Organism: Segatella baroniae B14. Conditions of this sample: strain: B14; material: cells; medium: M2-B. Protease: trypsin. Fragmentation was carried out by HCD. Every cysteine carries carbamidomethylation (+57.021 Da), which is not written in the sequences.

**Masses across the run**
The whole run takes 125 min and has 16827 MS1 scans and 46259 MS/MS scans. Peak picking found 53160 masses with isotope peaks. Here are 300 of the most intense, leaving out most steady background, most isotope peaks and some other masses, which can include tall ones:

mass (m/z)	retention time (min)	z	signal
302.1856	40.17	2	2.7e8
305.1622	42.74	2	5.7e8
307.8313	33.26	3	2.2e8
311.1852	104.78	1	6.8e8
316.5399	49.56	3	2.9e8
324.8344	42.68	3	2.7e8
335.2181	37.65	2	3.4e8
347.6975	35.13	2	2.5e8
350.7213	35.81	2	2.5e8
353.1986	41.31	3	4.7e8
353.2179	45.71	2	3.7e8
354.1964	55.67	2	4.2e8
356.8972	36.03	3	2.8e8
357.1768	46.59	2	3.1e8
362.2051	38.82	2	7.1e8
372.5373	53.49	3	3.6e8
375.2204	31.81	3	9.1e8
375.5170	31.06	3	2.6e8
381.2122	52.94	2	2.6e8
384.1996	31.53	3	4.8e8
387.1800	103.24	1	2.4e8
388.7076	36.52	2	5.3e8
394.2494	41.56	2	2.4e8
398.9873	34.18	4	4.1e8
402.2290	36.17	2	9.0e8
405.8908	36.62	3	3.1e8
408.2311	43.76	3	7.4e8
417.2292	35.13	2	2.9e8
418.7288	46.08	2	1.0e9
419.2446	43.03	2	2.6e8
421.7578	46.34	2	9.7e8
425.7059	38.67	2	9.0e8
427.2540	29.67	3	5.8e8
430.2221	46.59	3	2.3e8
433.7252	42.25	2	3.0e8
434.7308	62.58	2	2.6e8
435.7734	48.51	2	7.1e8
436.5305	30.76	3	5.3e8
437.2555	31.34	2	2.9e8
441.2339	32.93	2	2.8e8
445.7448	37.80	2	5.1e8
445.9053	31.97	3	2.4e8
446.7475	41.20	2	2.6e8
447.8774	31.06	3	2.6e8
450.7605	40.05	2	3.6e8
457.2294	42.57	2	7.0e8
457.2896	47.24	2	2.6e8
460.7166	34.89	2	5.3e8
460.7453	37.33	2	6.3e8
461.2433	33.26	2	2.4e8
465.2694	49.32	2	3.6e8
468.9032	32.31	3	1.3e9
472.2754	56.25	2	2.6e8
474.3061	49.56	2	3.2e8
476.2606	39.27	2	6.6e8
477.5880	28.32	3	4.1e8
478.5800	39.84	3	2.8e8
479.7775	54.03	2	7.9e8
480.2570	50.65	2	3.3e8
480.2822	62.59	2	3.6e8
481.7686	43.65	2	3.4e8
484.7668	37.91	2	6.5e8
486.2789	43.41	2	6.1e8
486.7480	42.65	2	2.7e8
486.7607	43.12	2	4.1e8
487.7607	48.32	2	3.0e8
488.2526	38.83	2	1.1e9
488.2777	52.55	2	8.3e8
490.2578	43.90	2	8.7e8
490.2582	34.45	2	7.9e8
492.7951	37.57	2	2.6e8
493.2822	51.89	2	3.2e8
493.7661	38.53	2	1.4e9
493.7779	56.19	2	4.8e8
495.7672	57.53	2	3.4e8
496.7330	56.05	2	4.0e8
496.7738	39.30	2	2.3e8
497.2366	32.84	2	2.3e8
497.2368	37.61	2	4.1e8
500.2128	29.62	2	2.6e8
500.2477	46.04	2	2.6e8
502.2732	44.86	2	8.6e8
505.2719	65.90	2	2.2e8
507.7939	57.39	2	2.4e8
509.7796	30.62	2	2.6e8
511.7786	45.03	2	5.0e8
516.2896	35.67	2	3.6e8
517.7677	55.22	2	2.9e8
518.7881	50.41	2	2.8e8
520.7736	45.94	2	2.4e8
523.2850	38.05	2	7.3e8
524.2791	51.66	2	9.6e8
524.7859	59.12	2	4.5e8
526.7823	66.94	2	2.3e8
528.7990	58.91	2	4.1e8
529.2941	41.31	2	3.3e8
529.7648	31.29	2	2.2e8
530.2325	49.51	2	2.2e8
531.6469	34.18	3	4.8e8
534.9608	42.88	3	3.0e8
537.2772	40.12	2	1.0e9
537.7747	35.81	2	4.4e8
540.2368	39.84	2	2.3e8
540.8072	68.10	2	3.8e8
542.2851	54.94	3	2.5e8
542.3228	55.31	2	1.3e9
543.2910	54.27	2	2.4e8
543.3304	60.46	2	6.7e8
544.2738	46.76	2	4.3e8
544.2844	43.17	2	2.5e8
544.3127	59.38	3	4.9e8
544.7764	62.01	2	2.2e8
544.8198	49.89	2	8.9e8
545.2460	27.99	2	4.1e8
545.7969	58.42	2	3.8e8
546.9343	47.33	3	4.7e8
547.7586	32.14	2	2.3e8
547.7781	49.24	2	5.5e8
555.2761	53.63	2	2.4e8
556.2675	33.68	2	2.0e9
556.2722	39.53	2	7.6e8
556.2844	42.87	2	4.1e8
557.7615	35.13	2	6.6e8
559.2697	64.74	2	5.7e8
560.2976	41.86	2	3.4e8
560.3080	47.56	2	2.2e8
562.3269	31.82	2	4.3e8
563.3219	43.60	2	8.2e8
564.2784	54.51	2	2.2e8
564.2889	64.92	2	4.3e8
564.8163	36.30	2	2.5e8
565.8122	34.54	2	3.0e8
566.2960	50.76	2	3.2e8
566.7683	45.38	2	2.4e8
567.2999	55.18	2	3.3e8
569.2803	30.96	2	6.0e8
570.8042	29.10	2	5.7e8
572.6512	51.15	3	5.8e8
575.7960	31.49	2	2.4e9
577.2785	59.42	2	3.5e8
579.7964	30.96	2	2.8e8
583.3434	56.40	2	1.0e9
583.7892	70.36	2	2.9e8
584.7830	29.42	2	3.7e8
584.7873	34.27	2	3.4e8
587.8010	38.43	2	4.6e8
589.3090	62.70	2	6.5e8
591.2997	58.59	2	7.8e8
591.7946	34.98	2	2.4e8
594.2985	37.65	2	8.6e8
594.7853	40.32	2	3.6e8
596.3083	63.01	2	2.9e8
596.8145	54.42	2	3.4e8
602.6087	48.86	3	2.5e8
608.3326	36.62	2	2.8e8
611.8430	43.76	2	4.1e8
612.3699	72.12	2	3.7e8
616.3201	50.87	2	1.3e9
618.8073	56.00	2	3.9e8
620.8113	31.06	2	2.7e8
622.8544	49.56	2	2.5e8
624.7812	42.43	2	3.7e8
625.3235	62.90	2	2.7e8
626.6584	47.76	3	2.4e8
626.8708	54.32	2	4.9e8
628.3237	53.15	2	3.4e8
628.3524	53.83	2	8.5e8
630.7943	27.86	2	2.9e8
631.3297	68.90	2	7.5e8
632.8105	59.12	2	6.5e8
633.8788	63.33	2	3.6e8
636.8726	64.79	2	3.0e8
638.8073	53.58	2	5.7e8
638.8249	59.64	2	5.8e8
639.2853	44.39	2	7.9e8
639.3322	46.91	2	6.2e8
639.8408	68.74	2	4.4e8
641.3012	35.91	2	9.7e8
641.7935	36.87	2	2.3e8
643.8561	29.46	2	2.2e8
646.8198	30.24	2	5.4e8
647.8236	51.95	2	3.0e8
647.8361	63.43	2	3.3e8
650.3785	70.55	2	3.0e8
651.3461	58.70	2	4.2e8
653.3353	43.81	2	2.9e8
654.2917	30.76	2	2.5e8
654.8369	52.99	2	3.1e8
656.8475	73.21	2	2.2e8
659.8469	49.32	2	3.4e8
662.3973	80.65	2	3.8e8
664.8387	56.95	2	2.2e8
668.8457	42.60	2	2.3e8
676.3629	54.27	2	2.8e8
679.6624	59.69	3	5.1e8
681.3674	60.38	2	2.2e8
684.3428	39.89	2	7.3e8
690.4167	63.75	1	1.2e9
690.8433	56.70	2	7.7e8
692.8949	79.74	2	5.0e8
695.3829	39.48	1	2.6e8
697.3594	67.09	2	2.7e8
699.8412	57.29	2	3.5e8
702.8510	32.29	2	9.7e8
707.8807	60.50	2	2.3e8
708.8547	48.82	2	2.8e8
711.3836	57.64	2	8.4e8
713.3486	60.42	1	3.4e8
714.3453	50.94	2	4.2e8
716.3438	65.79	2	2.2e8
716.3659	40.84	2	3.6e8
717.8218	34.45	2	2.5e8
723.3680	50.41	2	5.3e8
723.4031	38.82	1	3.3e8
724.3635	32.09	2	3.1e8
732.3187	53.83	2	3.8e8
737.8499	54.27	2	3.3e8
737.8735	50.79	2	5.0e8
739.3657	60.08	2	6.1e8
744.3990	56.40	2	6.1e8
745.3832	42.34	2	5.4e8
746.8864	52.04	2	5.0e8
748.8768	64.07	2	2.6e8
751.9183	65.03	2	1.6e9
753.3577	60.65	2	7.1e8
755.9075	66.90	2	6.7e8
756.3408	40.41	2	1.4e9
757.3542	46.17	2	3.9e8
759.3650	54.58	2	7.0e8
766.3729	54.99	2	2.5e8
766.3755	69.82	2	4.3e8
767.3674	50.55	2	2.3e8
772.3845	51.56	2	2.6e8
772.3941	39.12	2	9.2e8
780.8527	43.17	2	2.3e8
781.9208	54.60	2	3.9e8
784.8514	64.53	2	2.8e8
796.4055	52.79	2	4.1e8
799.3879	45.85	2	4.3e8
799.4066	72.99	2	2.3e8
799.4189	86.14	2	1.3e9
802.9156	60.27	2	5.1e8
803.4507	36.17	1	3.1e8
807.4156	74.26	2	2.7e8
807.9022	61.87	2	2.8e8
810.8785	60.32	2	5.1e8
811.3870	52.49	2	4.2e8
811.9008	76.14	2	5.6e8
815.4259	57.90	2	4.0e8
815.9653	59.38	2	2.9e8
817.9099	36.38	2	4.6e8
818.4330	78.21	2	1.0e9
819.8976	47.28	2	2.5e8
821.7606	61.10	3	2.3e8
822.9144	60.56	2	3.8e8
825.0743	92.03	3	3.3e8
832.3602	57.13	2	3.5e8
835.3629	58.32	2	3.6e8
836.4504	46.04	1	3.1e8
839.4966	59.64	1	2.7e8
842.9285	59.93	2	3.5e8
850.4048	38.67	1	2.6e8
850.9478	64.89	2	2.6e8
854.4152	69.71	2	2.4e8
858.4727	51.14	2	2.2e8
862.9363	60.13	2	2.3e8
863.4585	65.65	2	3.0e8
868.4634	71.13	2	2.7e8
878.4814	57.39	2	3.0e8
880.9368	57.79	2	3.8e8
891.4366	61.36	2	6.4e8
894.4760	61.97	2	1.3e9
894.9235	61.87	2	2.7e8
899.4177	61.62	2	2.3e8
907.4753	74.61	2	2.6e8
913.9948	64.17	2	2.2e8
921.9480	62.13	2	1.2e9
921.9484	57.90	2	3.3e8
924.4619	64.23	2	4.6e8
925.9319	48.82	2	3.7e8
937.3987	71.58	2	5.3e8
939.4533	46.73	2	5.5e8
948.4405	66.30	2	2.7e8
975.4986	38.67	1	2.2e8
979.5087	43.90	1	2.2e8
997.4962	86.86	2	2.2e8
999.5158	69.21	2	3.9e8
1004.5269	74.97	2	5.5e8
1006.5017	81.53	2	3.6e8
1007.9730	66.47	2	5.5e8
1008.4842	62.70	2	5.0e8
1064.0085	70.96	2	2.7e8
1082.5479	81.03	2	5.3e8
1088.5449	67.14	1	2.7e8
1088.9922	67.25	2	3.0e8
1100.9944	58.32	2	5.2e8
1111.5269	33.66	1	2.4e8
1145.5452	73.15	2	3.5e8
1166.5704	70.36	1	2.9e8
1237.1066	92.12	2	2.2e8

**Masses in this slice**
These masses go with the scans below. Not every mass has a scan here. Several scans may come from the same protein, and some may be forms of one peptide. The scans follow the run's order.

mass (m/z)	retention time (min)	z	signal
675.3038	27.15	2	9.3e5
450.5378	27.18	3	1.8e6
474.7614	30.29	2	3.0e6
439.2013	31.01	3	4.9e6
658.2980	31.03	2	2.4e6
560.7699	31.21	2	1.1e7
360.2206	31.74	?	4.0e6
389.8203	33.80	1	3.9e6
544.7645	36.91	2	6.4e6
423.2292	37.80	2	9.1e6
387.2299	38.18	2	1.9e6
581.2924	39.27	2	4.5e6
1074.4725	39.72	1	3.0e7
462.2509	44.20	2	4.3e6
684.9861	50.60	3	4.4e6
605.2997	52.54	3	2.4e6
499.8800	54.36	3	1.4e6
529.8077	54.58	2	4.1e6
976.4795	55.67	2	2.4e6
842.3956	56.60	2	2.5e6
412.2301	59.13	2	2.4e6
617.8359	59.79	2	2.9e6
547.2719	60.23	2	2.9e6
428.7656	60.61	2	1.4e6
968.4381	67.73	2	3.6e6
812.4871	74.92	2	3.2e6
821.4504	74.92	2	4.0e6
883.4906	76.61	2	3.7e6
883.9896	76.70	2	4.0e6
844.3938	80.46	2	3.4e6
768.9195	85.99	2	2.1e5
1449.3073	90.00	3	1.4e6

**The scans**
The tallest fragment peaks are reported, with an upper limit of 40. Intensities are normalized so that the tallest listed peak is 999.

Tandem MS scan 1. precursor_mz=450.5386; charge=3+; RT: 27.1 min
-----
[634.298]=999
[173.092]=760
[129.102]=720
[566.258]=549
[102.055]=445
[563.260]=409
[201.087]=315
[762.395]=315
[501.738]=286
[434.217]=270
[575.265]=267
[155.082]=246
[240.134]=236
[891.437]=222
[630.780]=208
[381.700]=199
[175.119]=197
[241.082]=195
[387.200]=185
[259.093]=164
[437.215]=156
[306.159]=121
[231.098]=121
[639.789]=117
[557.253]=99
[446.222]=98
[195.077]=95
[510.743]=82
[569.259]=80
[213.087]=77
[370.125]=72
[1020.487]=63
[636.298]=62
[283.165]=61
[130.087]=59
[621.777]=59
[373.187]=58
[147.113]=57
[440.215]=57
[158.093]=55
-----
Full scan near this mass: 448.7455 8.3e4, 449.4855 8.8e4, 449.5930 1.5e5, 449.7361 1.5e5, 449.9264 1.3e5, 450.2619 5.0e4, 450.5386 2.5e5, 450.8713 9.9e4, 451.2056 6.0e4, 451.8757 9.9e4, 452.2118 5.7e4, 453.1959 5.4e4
Peak identities: 175.119 (y1) | 306.159 (y2) | 434.217 (y3) | 563.260 (y4) | 634.298 (y5) | 762.395 (y6) | 381.700 (y6^2) | 891.437 (y7) | 446.222 (y7^2) | 1020.487 (y8) | 510.743 (y8^2) | 575.265 (y9^2) | 639.789 (y10^2) | 201.087 (b2) | 158.093 (y1-NH3) | 373.187 (y6-NH3^2) | 437.215 (y7-H2O^2) | 501.738 (y8-H2O^2) | 566.258 (y9-H2O^2) | 630.780 (y10-H2O^2) | 173.092 (a2) | 231.098 (int(EE-CO)) | 241.082 (int(EE-H2O)) | 259.093 (int(EE)) | 102.055 (Imm-E)
Interpretation: AEEEEKAEQMR [very high]

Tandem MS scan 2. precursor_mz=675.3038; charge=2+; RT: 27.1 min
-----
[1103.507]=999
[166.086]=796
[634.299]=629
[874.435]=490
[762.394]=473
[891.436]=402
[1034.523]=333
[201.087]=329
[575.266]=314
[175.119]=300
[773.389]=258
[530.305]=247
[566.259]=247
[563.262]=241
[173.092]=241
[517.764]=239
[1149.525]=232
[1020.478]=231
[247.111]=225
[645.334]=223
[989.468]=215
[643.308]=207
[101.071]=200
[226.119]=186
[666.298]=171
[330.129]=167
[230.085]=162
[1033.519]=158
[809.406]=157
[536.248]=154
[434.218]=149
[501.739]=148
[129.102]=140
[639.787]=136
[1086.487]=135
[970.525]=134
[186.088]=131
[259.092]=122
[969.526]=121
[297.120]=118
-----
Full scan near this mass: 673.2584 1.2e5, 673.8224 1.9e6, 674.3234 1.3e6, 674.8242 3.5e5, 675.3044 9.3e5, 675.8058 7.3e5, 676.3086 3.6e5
The same neutral mass as scan 1, at another charge and at about the same time. Recurring here: scan 1's y3, y4, y5, y6, y7, y8, y9^2 and y10^2.
Peak identities: 175.119 (y1) | 434.218 (y3) | 563.262 (y4) | 634.299 (y5) | 762.394 (y6) | 891.436 (y7) | 1020.478 (y8) | 1149.525 (y9) | 575.266 (y9^2) | 639.787 (y10^2) | 201.087 (b2) | 330.129 (b3) | 501.739 (y8-H2O^2) | 566.259 (y9-H2O^2) | 173.092 (a2) | 666.298 (parent-H2O^2) | 259.092 (int(EE)) | 101.071 (Imm-Q)
Interpretation: AEEEEKAEQMR [very high]
Likely interfering peptide: VM(ox)NDTQDQNIR/2 at m/z 675.31, with 247.111 (b2) | 530.305 (y4) | 645.334 (y5) | 773.389 (y6) | 874.435 (y7) | 989.468 (y8) | 1103.507 (y9)

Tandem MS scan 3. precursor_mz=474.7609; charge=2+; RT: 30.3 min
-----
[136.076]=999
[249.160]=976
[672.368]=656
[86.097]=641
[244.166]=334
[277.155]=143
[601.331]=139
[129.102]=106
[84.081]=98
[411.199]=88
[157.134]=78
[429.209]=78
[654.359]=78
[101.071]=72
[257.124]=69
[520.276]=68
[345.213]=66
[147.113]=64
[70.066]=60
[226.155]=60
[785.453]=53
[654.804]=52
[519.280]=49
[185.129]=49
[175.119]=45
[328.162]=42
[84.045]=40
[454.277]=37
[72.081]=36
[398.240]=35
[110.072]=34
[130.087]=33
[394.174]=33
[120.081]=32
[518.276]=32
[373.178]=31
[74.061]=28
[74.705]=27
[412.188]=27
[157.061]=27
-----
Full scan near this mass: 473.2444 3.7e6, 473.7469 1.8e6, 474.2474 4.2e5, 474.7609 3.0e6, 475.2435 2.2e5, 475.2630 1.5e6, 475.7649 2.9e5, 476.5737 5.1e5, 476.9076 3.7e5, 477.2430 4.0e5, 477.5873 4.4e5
Peak identities: 147.113 (y1) | 244.166 (y2) | 345.213 (y3) | 601.331 (y6) | 672.368 (y7) | 785.453 (y8) | 277.155 (b2) | 129.102 (y1-H2O) | 130.087 (y1-NH3) | 226.155 (y2-H2O) | 398.240 (y4-H2O) | 654.359 (y7-H2O) | 249.160 (a2) | 157.134 (int(IA-CO)) | 185.129 (int(IA)) | 257.124 (int(AGQ)) | 328.162 (int(AGQA)) | 70.066 (Imm-P) | 74.061 (Imm-T) | 84.045 (Imm-Q-NH3) | 84.081 (Imm-K-NH3) | 86.097 (Imm-L/I) | 101.071 (Imm-Q) | 136.076 (Imm-Y)
Interpretation: YIAGQATPK [very high]

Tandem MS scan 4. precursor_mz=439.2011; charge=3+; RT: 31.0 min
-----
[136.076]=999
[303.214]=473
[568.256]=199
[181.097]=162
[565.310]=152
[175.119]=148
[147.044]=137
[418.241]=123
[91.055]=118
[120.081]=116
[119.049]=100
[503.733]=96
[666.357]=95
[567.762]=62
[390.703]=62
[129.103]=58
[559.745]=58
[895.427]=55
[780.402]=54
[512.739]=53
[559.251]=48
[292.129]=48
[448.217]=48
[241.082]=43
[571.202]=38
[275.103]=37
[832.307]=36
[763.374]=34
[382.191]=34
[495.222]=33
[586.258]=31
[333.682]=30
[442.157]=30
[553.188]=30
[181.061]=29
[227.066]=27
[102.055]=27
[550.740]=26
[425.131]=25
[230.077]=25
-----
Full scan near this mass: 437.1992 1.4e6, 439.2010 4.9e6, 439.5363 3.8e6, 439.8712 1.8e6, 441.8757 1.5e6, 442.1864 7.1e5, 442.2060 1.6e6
Peak identities: 175.119 (y1) | 303.214 (y2) | 418.241 (y3) | 565.310 (y4) | 666.357 (y5) | 333.682 (y5^2) | 780.402 (y6) | 390.703 (y6^2) | 895.427 (y7) | 448.217 (y7^2) | 512.739 (y8^2) | 292.129 (b2) | 763.374 (y6-NH3) | 382.191 (y6-NH3^2) | 503.733 (y8-H2O^2) | 567.762 (y9-H2O^2) | 568.256 (y9-NH3^2) | 275.103 (b2-NH3) | 230.077 (int(DN)) | 102.055 (Imm-E) | 120.081 (Imm-F) | 136.076 (Imm-Y)
Interpretation: YQEDNTFDKR [very high]

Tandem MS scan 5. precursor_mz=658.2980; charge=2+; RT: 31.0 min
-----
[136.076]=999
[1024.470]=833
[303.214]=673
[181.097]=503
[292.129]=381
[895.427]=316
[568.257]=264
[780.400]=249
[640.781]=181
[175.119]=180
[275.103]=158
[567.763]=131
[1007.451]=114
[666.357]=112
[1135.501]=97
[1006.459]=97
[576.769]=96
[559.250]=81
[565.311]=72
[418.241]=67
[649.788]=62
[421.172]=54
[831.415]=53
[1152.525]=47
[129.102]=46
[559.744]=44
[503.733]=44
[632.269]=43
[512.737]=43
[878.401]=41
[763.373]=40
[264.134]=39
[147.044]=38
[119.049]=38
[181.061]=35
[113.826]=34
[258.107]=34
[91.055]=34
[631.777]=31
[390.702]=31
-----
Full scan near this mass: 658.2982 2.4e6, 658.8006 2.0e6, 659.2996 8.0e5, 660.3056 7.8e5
The same neutral mass as scan 4, in a different charge state and at about the same time. The peaks in common include that scan's y2, y3, y4, y5, y6, y6^2, y7 and y8^2.
Peak identities: 175.119 (y1) | 303.214 (y2) | 418.241 (y3) | 565.311 (y4) | 666.357 (y5) | 780.400 (y6) | 390.702 (y6^2) | 895.427 (y7) | 1024.470 (y8) | 512.737 (y8^2) | 1152.525 (y9) | 576.769 (y9^2) | 292.129 (b2) | 421.172 (b3) | 763.373 (y6-NH3) | 878.401 (y7-NH3) | 1006.459 (y8-H2O) | 1007.451 (y8-NH3) | 503.733 (y8-H2O^2) | 1135.501 (y9-NH3) | 567.763 (y9-H2O^2) | 568.257 (y9-NH3^2) | 275.103 (b2-NH3) | 264.134 (a2) | 649.788 (parent-NH3^2) | 258.107 (int(QE)) | 136.076 (Imm-Y)
Interpretation: YQEDNTFDKR [very high]

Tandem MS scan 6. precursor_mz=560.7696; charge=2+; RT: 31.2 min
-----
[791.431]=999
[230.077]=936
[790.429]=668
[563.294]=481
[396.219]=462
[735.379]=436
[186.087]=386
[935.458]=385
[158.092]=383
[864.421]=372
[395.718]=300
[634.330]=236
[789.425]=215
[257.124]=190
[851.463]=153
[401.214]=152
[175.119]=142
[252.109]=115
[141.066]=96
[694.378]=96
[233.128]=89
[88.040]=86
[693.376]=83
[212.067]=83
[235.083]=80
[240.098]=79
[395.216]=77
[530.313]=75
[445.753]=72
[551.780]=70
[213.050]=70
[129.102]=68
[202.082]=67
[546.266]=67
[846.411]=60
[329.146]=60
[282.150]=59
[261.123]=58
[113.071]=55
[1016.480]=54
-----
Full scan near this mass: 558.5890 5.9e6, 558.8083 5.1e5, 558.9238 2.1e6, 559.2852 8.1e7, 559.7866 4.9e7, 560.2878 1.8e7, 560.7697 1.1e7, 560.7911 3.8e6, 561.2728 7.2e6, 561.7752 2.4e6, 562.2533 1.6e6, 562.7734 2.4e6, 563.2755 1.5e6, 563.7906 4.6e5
Peak identities: 175.119 (y1) | 563.294 (y5) | 282.150 (y5^2) | 634.330 (y6) | 735.379 (y7) | 864.421 (y8) | 935.458 (y9) | 186.087 (b2) | 257.124 (b3) | 546.266 (y5-NH3) | 846.411 (y8-H2O) | 240.098 (b3-NH3) | 158.092 (a2)
Interpretation: NAAETAPYGAR [very high]

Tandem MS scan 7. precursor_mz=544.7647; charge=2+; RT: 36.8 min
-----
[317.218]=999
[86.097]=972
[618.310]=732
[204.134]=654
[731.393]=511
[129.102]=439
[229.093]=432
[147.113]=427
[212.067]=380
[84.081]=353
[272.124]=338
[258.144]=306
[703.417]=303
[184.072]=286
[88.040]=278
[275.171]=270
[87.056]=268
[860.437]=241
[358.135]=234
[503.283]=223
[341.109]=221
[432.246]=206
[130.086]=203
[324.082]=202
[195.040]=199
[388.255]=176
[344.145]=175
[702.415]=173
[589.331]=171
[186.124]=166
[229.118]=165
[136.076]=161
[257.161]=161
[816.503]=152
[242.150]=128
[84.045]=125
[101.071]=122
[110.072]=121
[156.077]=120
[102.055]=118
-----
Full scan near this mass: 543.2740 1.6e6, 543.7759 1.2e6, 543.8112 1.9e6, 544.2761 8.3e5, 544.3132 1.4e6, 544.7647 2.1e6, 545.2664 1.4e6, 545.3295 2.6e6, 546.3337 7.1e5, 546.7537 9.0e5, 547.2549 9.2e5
Peak identities: 147.113 (y1) | 275.171 (y2) | 388.255 (y3) | 503.283 (y4) | 618.310 (y5) | 731.393 (y6) | 860.437 (y7) | 229.093 (b2) | 358.135 (b3) | 129.102 (y1-H2O) | 130.086 (y1-NH3) | 257.161 (y2-H2O) | 258.144 (y2-NH3) | 212.067 (b2-NH3) | 341.109 (b3-NH3) | 87.056 (a1) | 229.118 (int(ID)) | 242.150 (int(IQ)) | 344.145 (int(IDD)) | 84.045 (Imm-E-H2O) | 84.081 (Imm-K-NH3) | 86.097 (Imm-L/I) | 88.040 (Imm-D) | 101.071 (Imm-Q) | 102.055 (Imm-E)
Interpretation: NNEIDDIQK [very high]

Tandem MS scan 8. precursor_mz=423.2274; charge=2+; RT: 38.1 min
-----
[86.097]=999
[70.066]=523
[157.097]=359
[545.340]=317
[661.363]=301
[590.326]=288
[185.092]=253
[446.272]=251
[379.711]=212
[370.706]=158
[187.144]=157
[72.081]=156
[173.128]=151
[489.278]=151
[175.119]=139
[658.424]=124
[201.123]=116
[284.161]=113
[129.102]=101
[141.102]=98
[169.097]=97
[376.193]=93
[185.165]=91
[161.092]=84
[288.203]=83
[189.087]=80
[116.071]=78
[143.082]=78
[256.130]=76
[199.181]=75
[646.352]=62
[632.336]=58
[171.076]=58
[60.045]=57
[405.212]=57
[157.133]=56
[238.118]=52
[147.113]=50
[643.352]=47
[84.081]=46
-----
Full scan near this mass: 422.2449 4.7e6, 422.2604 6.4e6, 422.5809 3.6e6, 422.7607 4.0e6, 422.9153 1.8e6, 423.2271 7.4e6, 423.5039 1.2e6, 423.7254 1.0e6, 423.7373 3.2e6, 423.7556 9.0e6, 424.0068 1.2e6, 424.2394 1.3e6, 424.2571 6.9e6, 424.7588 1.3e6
Peak identities: 175.119 (y1) | 288.203 (y2) | 379.711 (y6^2) | 370.706 (y6-H2O^2) | 60.045 (a1) | 86.097 (Imm-L/I)
Interpretation: SQNLDIR [high]

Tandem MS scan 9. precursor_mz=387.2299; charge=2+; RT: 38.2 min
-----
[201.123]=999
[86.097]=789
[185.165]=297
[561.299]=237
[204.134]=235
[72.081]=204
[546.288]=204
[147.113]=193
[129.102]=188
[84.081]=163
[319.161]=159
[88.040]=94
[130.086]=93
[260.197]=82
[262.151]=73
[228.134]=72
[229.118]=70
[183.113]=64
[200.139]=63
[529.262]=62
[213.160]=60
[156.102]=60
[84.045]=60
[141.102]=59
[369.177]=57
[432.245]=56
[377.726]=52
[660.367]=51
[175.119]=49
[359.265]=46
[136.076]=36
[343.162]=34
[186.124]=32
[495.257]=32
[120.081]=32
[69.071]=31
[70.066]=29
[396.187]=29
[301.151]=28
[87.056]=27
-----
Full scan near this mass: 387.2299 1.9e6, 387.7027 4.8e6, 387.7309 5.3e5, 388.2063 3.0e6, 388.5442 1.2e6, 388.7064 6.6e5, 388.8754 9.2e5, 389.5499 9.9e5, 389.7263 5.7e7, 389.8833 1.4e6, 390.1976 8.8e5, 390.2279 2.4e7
Peak identities: 175.119 (y1) | 262.151 (y2) | 561.299 (y5) | 660.367 (y6) | 213.160 (b2) | 185.165 (a2) | 72.081 (Imm-V) | 84.045 (Imm-E-H2O) | 86.097 (Imm-L/I)
Interpretation: IVGIESR [high]

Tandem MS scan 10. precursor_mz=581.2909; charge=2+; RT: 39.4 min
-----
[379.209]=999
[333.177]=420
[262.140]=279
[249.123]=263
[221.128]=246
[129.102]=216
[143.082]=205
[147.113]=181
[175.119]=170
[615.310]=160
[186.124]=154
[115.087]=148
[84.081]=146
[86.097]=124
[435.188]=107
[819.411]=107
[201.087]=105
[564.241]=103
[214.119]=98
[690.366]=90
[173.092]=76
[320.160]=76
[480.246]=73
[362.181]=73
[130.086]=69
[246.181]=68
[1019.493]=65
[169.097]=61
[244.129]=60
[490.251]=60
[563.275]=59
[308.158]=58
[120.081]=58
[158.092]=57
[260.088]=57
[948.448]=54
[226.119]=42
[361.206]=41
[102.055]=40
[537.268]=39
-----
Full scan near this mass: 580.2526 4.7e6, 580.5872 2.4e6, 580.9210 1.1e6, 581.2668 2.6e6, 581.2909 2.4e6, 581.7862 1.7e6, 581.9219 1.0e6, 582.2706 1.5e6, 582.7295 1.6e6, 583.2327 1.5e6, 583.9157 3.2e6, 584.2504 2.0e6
Peak identities: 147.113 (y1) | 246.181 (y2) | 361.206 (y3) | 490.251 (y4) | 690.366 (y6) | 819.411 (y7) | 948.448 (y8) | 1019.493 (y9) | 143.082 (b2) | 214.119 (b3) | 129.102 (y1-H2O) | 130.086 (y1-NH3) | 115.087 (a2) | 186.124 (a3) | 84.081 (Imm-K-NH3) | 86.097 (Imm-L/I) | 102.055 (Imm-E)
Interpretation: AAAEESIEDVK [high]

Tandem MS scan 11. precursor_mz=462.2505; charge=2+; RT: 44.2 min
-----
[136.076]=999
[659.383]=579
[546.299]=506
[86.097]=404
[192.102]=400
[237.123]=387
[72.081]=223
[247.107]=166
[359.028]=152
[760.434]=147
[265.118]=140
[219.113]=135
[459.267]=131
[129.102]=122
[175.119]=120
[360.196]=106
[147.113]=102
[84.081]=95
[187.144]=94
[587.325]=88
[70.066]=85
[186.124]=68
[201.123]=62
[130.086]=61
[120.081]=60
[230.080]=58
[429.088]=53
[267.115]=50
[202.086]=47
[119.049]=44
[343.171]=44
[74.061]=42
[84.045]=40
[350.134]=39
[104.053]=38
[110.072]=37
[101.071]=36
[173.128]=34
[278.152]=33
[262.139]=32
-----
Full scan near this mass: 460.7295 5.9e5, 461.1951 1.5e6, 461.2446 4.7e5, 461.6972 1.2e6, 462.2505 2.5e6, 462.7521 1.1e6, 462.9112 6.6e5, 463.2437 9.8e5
Peak identities: 175.119 (y1) | 360.196 (y3) | 459.267 (y4) | 546.299 (y5) | 659.383 (y6) | 760.434 (y7) | 265.118 (b2) | 343.171 (y3-NH3) | 247.107 (b2-H2O) | 237.123 (a2) | 173.128 (int(LS-CO)) | 201.123 (int(LS)) | 72.081 (Imm-V) | 74.061 (Imm-T) | 86.097 (Imm-L/I) | 136.076 (Imm-Y)
Interpretation: YTLSVNAR [very high]

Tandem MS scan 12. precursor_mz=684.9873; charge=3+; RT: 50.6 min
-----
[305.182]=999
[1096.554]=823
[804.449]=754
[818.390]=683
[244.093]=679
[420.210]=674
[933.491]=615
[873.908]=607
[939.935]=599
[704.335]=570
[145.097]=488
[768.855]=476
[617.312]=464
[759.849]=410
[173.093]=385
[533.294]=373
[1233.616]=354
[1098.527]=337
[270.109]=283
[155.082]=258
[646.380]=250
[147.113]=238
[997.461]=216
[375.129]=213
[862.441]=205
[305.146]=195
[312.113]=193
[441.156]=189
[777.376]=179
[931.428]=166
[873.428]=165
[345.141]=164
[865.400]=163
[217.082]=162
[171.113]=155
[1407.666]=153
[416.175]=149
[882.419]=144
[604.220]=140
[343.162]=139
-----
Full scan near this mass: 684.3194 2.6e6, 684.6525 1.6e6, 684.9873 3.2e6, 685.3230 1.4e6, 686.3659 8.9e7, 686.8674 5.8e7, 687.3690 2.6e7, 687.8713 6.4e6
Peak identities: 147.113 (y1) | 305.182 (y3) | 420.210 (y4) | 343.162 (b4) | 997.461 (b10-H2O) | 865.400 (b16-H2O^2)
Interpretation: AAAEESIEDVKNM(ox)LN(deam)DGTK picked at isotope +1 [low]; alternatively AAAEESIEDVKN(deam)M(ox)LNDGTK picked at isotope +1 [very low]

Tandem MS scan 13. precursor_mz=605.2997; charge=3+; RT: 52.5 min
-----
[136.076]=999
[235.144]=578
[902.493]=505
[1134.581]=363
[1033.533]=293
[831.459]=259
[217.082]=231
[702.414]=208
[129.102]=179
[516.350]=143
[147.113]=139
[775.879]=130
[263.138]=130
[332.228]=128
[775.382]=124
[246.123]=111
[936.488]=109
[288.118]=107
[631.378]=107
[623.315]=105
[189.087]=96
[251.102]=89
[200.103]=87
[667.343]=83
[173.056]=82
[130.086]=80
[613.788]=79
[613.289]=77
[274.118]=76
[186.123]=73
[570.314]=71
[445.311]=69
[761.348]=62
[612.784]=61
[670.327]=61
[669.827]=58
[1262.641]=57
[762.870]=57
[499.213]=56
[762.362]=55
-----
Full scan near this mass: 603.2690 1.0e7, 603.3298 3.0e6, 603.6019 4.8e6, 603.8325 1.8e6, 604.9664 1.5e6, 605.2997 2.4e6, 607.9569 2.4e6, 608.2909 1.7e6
Peak identities: 147.113 (y1) | 332.228 (y3) | 445.311 (y4) | 516.350 (y5) | 631.378 (y6) | 702.414 (y7) | 831.459 (y8) | 902.493 (y9) | 1033.533 (y10) | 1134.581 (y11) | 1262.641 (y12) | 667.343 (y13^2) | 775.382 (y15^2) | 263.138 (b2) | 129.102 (y1-H2O) | 130.086 (y1-NH3) | 623.315 (y12-NH3^2) | 761.348 (b7-H2O) | 235.144 (a2) | 186.123 (int(GK)) | 189.087 (int(SE-CO)) | 200.103 (int(AQ)) | 217.082 (int(SE)) | 251.102 (int(YS)) | 288.118 (int(SEA)) | 136.076 (Imm-Y) | 775.879 (y15^2 M+1)
Interpretation: VYSEAQTMAEADALGKK picked at isotope +2 [very high]

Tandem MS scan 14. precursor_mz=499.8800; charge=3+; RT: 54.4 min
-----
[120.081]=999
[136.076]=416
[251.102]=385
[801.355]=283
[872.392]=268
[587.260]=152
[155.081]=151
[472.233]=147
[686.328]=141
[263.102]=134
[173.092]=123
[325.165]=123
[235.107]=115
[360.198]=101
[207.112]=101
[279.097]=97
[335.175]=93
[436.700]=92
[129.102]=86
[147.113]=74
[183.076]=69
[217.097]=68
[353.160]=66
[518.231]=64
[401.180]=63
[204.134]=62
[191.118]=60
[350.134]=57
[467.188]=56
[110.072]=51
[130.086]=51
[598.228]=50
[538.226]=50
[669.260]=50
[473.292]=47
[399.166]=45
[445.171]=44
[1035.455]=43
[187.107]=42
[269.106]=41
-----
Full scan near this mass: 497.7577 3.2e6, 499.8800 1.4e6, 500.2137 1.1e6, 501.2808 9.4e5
Peak identities: 147.113 (y1) | 204.134 (y2) | 335.175 (y3) | 472.233 (y4) | 587.260 (y5) | 686.328 (y6) | 801.355 (y7) | 401.180 (y7^2) | 872.392 (y8) | 436.700 (y8^2) | 1035.455 (y9) | 518.231 (y9^2) | 129.102 (y1-H2O) | 130.086 (y1-NH3) | 187.107 (y2-NH3) | 183.076 (b2-H2O) | 445.171 (b4-H2O) | 173.092 (a2) | 207.112 (int(YA-CO)) | 235.107 (int(YA)) | 251.102 (int(DY-CO)) | 263.102 (int(FD)) | 269.106 (int(HM)) | 279.097 (int(DY)) | 350.134 (int(DYA)) | 467.188 (int(DVDH)) | 110.072 (Imm-H) | 120.081 (Imm-F) | 136.076 (Imm-Y)
Interpretation: EAFDYADVDHMGK [very high]

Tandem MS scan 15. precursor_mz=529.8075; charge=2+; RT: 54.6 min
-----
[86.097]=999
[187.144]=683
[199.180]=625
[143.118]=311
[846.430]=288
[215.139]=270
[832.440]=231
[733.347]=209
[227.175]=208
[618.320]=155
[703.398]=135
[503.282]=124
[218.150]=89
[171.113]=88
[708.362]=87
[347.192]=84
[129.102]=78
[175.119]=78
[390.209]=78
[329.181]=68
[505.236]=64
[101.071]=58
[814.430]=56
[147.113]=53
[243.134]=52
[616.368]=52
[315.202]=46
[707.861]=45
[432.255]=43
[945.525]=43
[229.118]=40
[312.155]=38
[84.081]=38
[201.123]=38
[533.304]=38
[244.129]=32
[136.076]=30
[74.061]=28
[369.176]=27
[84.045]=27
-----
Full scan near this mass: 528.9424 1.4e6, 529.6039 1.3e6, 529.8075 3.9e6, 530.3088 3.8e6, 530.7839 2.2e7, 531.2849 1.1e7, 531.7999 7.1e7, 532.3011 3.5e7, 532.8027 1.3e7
Peak identities: 147.113 (y1) | 218.150 (y2) | 347.192 (y3) | 503.282 (y5) | 616.368 (y6) | 703.398 (y7) | 832.440 (y8) | 945.525 (y9) | 227.175 (b2) | 129.102 (y1-H2O) | 201.123 (y2-NH3) | 329.181 (y3-H2O) | 814.430 (y8-H2O) | 199.180 (a2) | 143.118 (int(LG-CO)) | 171.113 (int(LG)) | 229.118 (int(VE)) | 243.134 (int(LE)) | 84.045 (Imm-E-H2O) | 84.081 (Imm-K-NH3) | 86.097 (Imm-L/I)
Interpretation: LLESLGVEAK [very high]
Likely interfering peptide: TLLDIDNTR/2 at m/z 530.78, with 175.119 (y1) | 215.139 (b2) | 390.209 (y3) | 505.236 (y4) | 618.320 (y5) | 733.347 (y6) | 846.430 (y7)

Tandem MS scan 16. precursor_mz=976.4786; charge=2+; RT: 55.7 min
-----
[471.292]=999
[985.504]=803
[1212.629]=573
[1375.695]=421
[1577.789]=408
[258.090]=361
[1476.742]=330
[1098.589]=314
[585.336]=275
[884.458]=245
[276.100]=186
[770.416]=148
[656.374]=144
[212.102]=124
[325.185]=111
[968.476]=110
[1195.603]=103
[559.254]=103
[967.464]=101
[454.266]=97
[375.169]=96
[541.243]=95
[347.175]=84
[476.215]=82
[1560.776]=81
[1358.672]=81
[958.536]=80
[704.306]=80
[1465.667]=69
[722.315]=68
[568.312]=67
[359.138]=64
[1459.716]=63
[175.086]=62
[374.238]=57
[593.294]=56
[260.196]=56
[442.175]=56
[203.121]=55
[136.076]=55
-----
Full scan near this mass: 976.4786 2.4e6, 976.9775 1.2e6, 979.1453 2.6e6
Peak identities: 260.196 (y2) | 374.238 (y3) | 471.292 (y4) | 585.336 (y5) | 656.374 (y6) | 770.416 (y7) | 884.458 (y8) | 985.504 (y9) | 1098.589 (y10) | 1212.629 (y11) | 1375.695 (y12) | 1476.742 (y13) | 1577.789 (y14) | 276.100 (b3) | 375.169 (b4) | 476.215 (b5) | 454.266 (y4-NH3) | 568.312 (y5-NH3) | 968.476 (y9-NH3) | 1195.603 (y11-NH3) | 1358.672 (y12-NH3) | 1459.716 (y13-NH3) | 1560.776 (y14-NH3) | 258.090 (b3-H2O) | 559.254 (b6-H2O) | 722.315 (b7-H2O) | 347.175 (a4) | 212.102 (int(NP)) | 325.185 (int(PNL)) | 136.076 (Imm-Y)
Interpretation: GSMVTTYNITNNANPNLK [very high]

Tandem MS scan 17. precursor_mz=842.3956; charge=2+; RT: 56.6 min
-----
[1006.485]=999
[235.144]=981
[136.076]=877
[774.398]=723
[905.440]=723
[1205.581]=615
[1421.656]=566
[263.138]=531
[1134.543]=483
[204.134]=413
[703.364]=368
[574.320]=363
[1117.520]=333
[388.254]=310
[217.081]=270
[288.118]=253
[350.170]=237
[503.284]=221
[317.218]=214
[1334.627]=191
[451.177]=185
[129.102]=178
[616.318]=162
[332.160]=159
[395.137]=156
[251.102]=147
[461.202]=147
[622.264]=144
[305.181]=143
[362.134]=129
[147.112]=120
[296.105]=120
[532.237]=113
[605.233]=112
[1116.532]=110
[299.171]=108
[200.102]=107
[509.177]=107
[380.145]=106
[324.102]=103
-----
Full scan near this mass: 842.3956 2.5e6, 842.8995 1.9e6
Peak identities: 147.112 (y1) | 204.134 (y2) | 317.218 (y3) | 388.254 (y4) | 503.284 (y5) | 574.320 (y6) | 703.364 (y7) | 774.398 (y8) | 905.440 (y9) | 1006.485 (y10) | 1134.543 (y11) | 1205.581 (y12) | 1334.627 (y13) | 1421.656 (y14) | 263.138 (b2) | 350.170 (b3) | 129.102 (y1-H2O) | 1116.532 (y11-H2O) | 1117.520 (y11-NH3) | 332.160 (b3-H2O) | 461.202 (b4-H2O) | 532.237 (b5-H2O) | 235.144 (a2) | 200.102 (int(AQ)) | 217.081 (int(SE)) | 251.102 (int(YS)) | 288.118 (int(SEA)) | 362.134 (int(YSE-H2O)) | 380.145 (int(YSE)) | 136.076 (Imm-Y)
Interpretation: VYSEAQTMAEADALGK [very high]

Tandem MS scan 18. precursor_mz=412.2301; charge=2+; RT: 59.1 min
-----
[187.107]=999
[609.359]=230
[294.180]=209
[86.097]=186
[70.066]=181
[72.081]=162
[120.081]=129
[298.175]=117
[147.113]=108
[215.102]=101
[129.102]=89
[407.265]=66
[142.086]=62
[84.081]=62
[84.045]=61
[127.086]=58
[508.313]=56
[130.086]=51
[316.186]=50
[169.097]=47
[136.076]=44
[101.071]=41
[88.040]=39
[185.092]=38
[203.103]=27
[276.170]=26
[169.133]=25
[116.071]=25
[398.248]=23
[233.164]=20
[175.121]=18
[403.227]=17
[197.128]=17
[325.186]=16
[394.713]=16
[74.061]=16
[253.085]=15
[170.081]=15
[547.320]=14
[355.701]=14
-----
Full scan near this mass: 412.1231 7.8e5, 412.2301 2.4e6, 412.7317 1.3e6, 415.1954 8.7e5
Peak identities: 147.113 (y1) | 294.180 (y2) | 407.265 (y3) | 508.313 (y4) | 609.359 (y5) | 215.102 (b2) | 129.102 (y1-H2O) | 130.086 (y1-NH3) | 276.170 (y2-H2O) | 88.040 (a1) | 187.107 (a2) | 403.227 (parent-H2O^2) | 185.092 (int(TT-H2O)) | 203.103 (int(TT)) | 298.175 (int(TTL-H2O)) | 316.186 (int(TTL)) | 72.081 (Imm-V) | 74.061 (Imm-T) | 84.081 (Imm-K-NH3) | 86.097 (Imm-L/I) | 120.081 (Imm-F)
Interpretation: DVTTLFK [very high]

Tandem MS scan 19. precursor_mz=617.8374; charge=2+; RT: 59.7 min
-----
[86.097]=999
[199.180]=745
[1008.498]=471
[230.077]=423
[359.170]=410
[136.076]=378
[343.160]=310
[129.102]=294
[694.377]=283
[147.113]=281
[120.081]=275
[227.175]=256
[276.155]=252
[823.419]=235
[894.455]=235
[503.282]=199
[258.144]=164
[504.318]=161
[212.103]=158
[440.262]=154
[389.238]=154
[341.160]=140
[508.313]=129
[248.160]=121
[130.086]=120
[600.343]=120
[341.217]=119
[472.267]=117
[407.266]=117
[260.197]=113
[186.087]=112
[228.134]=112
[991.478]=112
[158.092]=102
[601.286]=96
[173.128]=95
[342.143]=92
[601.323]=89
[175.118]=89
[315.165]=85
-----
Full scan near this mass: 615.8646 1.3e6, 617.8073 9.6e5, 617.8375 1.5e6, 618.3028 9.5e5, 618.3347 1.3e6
Peak identities: 147.113 (y1) | 248.160 (y2) | 508.313 (y4) | 694.377 (y6) | 823.419 (y7) | 894.455 (y8) | 1008.498 (y9) | 227.175 (b2) | 341.217 (b3) | 129.102 (y1-H2O) | 130.086 (y1-NH3) | 991.478 (y9-NH3) | 199.180 (a2) | 158.092 (int(NA-CO)) | 186.087 (int(NA)) | 228.134 (int(LN)) | 86.097 (Imm-L/I) | 120.081 (Imm-F)
Interpretation: LLNAEGEFLTK [very high]

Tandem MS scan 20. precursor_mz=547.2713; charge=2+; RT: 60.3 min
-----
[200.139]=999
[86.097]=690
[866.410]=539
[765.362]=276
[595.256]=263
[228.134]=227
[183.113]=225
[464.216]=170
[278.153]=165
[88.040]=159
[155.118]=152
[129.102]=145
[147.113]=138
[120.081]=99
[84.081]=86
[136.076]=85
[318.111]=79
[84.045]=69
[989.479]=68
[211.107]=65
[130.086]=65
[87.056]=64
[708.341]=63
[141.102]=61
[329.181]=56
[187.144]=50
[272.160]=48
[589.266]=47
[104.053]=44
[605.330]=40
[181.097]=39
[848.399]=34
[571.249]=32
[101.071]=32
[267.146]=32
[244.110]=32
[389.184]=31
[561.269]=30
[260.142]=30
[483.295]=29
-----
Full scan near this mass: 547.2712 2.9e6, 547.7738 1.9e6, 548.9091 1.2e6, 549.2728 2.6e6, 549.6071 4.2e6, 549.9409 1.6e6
Peak identities: 147.113 (y1) | 278.153 (y2) | 464.216 (y4) | 595.256 (y5) | 708.341 (y6) | 765.362 (y7) | 866.410 (y8) | 228.134 (b2) | 329.181 (b3) | 129.102 (y1-H2O) | 130.086 (y1-NH3) | 260.142 (y2-H2O) | 389.184 (y3-H2O) | 848.399 (y8-H2O) | 211.107 (b2-NH3) | 87.056 (a1) | 200.139 (a2) | 272.160 (int(LTG)) | 318.111 (int(MGE)) | 84.045 (Imm-E-H2O) | 84.081 (Imm-K-NH3) | 86.097 (Imm-L/I) | 104.053 (Imm-M)
Interpretation: NLTGIMGEMK [very high]

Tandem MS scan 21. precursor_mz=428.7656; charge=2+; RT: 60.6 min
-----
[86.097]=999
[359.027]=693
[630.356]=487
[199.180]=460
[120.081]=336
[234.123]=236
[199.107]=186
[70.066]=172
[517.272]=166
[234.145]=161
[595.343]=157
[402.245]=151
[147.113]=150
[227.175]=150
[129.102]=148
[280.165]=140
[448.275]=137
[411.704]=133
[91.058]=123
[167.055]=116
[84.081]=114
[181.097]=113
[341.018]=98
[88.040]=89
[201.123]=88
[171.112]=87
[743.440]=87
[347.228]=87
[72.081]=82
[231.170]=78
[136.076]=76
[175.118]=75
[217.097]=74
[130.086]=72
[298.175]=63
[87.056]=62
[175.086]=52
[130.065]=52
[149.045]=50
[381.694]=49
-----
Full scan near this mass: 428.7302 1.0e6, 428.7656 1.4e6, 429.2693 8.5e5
Peak identities: 175.118 (y1) | 402.245 (y3) | 517.272 (y4) | 630.356 (y5) | 743.440 (y6) | 227.175 (b2) | 199.180 (a2) | 86.097 (Imm-L/I) | 87.056 (Imm-N) | 88.040 (Imm-D)
Interpretation: LLLDNLR [high]

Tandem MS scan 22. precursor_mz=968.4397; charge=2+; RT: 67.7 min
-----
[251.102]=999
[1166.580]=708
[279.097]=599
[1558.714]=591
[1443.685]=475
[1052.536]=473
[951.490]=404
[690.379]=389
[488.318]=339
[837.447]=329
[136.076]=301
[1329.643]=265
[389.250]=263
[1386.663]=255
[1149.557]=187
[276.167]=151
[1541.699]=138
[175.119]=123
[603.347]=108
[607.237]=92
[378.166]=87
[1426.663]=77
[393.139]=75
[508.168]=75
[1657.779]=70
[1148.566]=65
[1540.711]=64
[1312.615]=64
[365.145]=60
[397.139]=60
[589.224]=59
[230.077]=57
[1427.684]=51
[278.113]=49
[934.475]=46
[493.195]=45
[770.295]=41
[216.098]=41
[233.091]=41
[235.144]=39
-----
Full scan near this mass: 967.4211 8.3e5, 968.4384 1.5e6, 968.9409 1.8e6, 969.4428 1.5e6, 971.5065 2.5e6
Peak identities: 175.119 (y1) | 276.167 (y2) | 389.250 (y3) | 488.318 (y4) | 603.347 (y5) | 690.379 (y6) | 837.447 (y7) | 951.490 (y8) | 1052.536 (y9) | 1166.580 (y10) | 1329.643 (y11) | 1386.663 (y12) | 1443.685 (y13) | 1558.714 (y14) | 1657.779 (y15) | 279.097 (b2) | 378.166 (b3) | 493.195 (b4) | 607.237 (b6) | 770.295 (b7) | 1148.566 (y10-H2O) | 1149.557 (y10-NH3) | 1312.615 (y11-NH3) | 1426.663 (y13-NH3) | 1540.711 (y14-H2O) | 1541.699 (y14-NH3) | 589.224 (b6-H2O) | 251.102 (a2) | 216.098 (int(NT)) | 230.077 (int(DGG)) | 278.113 (int(YN)) | 393.139 (int(DGGY)) | 136.076 (Imm-Y)
Interpretation: DYVDGGYNTNFSDVLTR [very high]

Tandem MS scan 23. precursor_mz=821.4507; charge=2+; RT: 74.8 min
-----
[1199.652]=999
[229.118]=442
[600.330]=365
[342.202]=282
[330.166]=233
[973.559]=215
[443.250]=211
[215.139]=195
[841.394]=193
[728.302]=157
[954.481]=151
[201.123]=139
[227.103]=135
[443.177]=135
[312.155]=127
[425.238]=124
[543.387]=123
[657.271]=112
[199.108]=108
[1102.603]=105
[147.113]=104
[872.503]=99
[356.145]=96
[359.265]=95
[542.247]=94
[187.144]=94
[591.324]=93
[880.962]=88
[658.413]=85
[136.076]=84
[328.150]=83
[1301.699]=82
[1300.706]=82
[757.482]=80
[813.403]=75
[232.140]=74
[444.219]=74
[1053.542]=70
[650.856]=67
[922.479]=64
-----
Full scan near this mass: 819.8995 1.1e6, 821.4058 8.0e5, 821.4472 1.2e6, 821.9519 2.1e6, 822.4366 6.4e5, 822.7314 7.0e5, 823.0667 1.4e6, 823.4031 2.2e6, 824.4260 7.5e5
Peak identities: 147.113 (y1) | 359.265 (y3) | 543.387 (y5) | 658.413 (y6) | 757.482 (y7) | 872.503 (y8) | 973.559 (y9) | 1102.603 (y10) | 1199.652 (y11) | 600.330 (y11^2) | 1300.706 (y12) | 650.856 (y12^2) | 229.118 (b2) | 342.202 (b3) | 443.250 (b4) | 591.324 (y11-H2O^2) | 425.238 (b4-H2O) | 201.123 (a2) | 187.144 (int(LT-CO)) | 199.108 (int(TP)) | 215.139 (int(LT)) | 227.103 (int(PE)) | 312.155 (int(DLT-H2O)) | 328.150 (int(TPE)) | 330.166 (int(DLT)) | 443.177 (int(PETD)) | 542.247 (int(PETDV)) | 657.271 (int(PETDVD)) | 1301.699 (y12 M+1)
Interpretation: IDLTPETDVDAILVK [very high]

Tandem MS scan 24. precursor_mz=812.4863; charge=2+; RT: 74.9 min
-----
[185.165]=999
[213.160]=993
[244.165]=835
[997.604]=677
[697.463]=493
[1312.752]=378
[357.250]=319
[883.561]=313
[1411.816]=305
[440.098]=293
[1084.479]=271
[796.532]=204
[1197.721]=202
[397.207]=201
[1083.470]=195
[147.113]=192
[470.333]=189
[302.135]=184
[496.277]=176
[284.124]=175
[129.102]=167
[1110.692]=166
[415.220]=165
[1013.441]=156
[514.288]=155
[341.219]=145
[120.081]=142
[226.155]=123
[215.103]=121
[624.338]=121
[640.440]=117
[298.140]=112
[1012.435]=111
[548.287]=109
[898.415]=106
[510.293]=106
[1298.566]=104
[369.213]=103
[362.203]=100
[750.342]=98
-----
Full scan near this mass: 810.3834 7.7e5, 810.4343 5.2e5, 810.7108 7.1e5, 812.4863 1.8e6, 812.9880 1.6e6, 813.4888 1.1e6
Peak identities: 147.113 (y1) | 244.165 (y2) | 357.250 (y3) | 470.333 (y4) | 640.440 (y6) | 697.463 (y7) | 796.532 (y8) | 883.561 (y9) | 997.604 (y10) | 1110.692 (y11) | 1197.721 (y12) | 1312.752 (y13) | 1411.816 (y14) | 213.160 (b2) | 514.288 (b5) | 129.102 (y1-H2O) | 226.155 (y2-H2O) | 496.277 (b5-H2O) | 185.165 (a2) | 215.103 (int(VD)) | 284.124 (int(VDS-H2O)) | 302.135 (int(VDS)) | 341.219 (int(GGII)) | 415.220 (int(IVDS))
Interpretation: VIVDSINSVGGIILPK [very high]

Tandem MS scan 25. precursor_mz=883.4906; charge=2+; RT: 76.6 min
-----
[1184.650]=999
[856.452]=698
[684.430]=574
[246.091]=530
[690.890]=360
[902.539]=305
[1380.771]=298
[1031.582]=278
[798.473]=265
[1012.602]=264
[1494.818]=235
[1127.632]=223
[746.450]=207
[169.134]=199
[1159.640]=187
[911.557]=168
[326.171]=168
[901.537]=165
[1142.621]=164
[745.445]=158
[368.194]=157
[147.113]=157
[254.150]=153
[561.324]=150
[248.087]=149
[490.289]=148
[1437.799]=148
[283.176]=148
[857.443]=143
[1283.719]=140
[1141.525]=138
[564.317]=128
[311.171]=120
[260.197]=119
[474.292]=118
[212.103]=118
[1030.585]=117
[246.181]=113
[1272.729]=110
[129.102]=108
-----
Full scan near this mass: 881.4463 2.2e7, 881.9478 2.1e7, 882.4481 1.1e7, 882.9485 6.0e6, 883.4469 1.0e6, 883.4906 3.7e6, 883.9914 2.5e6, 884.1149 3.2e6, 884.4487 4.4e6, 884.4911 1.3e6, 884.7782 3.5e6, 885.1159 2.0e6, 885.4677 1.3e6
Peak identities: 147.113 (y1) | 246.181 (y2) | 474.292 (y4) | 684.430 (y6) | 798.473 (y7) | 911.557 (y8) | 1012.602 (y9) | 1127.632 (y10) | 564.317 (y10^2) | 1184.650 (y11) | 1283.719 (y12) | 1380.771 (y13) | 690.890 (y13^2) | 1437.799 (y14) | 1494.818 (y15) | 129.102 (y1-H2O) | 254.150 (b3-H2O) | 311.171 (b4-H2O) | 368.194 (b5-H2O) | 212.103 (int(NP)) | 326.171 (int(PLD))
Interpretation: GTIGGPVGDTLNPLDIVK [very high]

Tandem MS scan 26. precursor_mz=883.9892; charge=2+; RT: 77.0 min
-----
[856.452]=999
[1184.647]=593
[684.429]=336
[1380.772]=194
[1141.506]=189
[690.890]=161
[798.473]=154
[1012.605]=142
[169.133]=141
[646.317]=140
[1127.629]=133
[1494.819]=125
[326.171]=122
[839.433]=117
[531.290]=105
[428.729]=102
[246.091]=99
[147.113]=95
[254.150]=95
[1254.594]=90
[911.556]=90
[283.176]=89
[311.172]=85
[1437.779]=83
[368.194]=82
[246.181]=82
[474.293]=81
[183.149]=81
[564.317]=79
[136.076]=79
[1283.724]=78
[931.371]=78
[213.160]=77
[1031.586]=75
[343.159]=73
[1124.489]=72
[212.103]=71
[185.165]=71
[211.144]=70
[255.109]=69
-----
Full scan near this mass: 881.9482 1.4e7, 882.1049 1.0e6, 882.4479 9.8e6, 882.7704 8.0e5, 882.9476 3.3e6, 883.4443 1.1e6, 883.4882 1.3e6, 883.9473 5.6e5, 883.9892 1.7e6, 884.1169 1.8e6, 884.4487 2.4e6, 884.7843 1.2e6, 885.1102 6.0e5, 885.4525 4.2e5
Peak identities: 147.113 (y1) | 246.181 (y2) | 474.293 (y4) | 684.429 (y6) | 798.473 (y7) | 911.556 (y8) | 1012.605 (y9) | 1127.629 (y10) | 564.317 (y10^2) | 1184.647 (y11) | 1283.724 (y12) | 1380.772 (y13) | 690.890 (y13^2) | 1494.819 (y15) | 254.150 (b3-H2O) | 311.172 (b4-H2O) | 368.194 (b5-H2O) | 183.149 (int(PL-CO)) | 185.165 (int(IV-CO)) | 211.144 (int(PL)) | 212.103 (int(NP)) | 213.160 (int(IV)) | 326.171 (int(PLD))
Interpretation: GTIGGPVGDTLNPLDIVK picked at isotope +1 [very high]

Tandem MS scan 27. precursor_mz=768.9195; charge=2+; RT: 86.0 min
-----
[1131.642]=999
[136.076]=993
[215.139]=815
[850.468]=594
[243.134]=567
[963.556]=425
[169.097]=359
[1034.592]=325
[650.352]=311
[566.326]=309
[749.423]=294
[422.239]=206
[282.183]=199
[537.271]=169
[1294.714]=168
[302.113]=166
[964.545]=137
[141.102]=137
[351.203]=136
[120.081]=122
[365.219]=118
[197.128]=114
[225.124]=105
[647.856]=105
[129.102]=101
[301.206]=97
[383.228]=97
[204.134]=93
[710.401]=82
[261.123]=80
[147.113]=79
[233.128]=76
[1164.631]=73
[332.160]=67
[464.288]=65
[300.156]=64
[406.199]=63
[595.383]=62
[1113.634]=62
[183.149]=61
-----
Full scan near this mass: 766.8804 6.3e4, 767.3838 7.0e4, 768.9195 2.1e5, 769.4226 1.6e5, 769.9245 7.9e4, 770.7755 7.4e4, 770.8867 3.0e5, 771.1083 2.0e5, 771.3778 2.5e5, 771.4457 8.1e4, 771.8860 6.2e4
Peak identities: 147.113 (y1) | 204.134 (y2) | 351.203 (y3) | 422.239 (y4) | 537.271 (y5) | 650.352 (y6) | 749.423 (y7) | 850.468 (y8) | 963.556 (y9) | 1034.592 (y10) | 1131.642 (y11) | 566.326 (y11^2) | 1294.714 (y12) | 647.856 (y12^2) | 243.134 (b2) | 406.199 (b3) | 129.102 (y1-H2O) | 1113.634 (y11-H2O) | 225.124 (b2-H2O) | 215.139 (a2) | 141.102 (int(PA-CO)) | 169.097 (int(PA)) | 233.128 (int(YP-CO)) | 261.123 (int(YP)) | 282.183 (int(PAL)) | 300.156 (int(LDA)) | 332.160 (int(YPA)) | 383.228 (int(PALT)) | 595.383 (int(PALTVL)) | 120.081 (Imm-F) | 136.076 (Imm-Y)
Interpretation: EIYPALTVLDAFGK [very high]

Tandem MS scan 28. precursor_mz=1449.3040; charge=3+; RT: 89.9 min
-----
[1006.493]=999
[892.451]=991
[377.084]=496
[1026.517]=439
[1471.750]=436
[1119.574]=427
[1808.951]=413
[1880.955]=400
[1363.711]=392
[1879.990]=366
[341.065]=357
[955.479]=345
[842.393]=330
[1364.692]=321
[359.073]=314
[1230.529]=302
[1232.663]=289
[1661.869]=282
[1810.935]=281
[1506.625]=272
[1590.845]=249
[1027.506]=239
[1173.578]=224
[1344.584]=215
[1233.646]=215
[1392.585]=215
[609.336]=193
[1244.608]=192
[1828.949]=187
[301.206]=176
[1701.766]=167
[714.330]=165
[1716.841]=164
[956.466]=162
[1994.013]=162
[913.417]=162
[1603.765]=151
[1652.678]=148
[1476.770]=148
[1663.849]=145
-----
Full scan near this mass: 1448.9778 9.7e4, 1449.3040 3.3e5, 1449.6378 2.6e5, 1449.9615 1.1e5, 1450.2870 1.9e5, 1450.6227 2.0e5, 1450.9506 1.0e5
Peak identities: none made
Interpretation: none found

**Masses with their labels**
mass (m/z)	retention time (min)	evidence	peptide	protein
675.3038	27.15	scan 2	AEEEEKAEQMR	ftsZ
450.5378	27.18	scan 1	AEEEEKAEQMR	ftsZ
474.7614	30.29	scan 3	YIAGQATPK	TonB-dependent receptor (D8DVX2)
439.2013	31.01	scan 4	YQEDNTFDKR	pgm
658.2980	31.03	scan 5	YQEDNTFDKR	pgm
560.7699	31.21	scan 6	NAAETAPYGAR	TonB-dependent receptor (D8DVX2)
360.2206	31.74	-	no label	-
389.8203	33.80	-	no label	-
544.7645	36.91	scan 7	NNEIDDIQK	TonB-dependent receptor (D8DVX2)
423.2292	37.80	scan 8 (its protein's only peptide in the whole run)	SQNLDIR	TonB-dependent receptor (D8DU01) (rests on one peptide)
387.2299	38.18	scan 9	IVGIESR	apt
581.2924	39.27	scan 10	AAAEESIEDVK	ftsZ
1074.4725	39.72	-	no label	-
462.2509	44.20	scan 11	YTLSVNAR	TonB-dependent receptor (D8DVX2)
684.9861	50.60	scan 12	AAAEESIEDVKNM(ox)LN(deam)DGTK picked at isotope +1 (only a guess)	ftsZ, if the peptide is right
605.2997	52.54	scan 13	VYSEAQTMAEADALGKK picked at isotope +2	pgm
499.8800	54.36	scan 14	EAFDYADVDHMGK	pgm
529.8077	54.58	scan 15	LLESLGVEAK	pgm
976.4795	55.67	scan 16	GSMVTTYNITNNANPNLK	TonB-dependent receptor (D8DVX2)
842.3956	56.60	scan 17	VYSEAQTMAEADALGK	pgm
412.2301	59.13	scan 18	DVTTLFK	apt
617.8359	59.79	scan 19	LLNAEGEFLTK	pgm
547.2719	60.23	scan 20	NLTGIMGEMK	pgm
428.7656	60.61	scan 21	LLLDNLR	apt
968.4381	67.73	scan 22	DYVDGGYNTNFSDVLTR	TonB-dependent receptor (D8DVX2)
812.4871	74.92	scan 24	VIVDSINSVGGIILPK	pgm
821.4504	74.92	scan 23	IDLTPETDVDAILVK	pgm
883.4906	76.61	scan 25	GTIGGPVGDTLNPLDIVK	pgm
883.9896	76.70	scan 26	GTIGGPVGDTLNPLDIVK picked at isotope +1	pgm
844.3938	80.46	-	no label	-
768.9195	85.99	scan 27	EIYPALTVLDAFGK	ftsZ
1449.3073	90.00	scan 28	no label	-

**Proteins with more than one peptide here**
- Scans 1, 2, 10 and 27: 3 peptides of Cell division protein FtsZ (ftsZ, D8DUA3, Segatella baroniae). These scans cover residues 86-96, 178-191 and 353-363 of its 446 residues. Scan 12 may belong here too.
- Scans 3, 6, 7, 11, 16 and 22: 6 peptides of TonB-dependent receptor (PBR_1409, D8DVX2, Segatella baroniae). These scans cover residues 131-141, 194-210, 279-287, 474-481, 555-572 and 748-756 of its 903 residues.
- Scans 4, 5, 13, 14, 15, 17, 19, 20, 23, 24, 25 and 26: 10 peptides of Phosphomannomutase (pgm, D8DT87, Segatella baroniae). These scans cover residues 12-29, 117-127, 140-162, 185-210, 230-239, 383-397 and 438-454 of its 463 residues.
- Scans 9, 18 and 21: 3 peptides of Adenine phosphoribosyltransferase (apt, D8DXM9, Segatella baroniae). These scans cover residues 19-25, 39-45 and 69-75 of its 190 residues.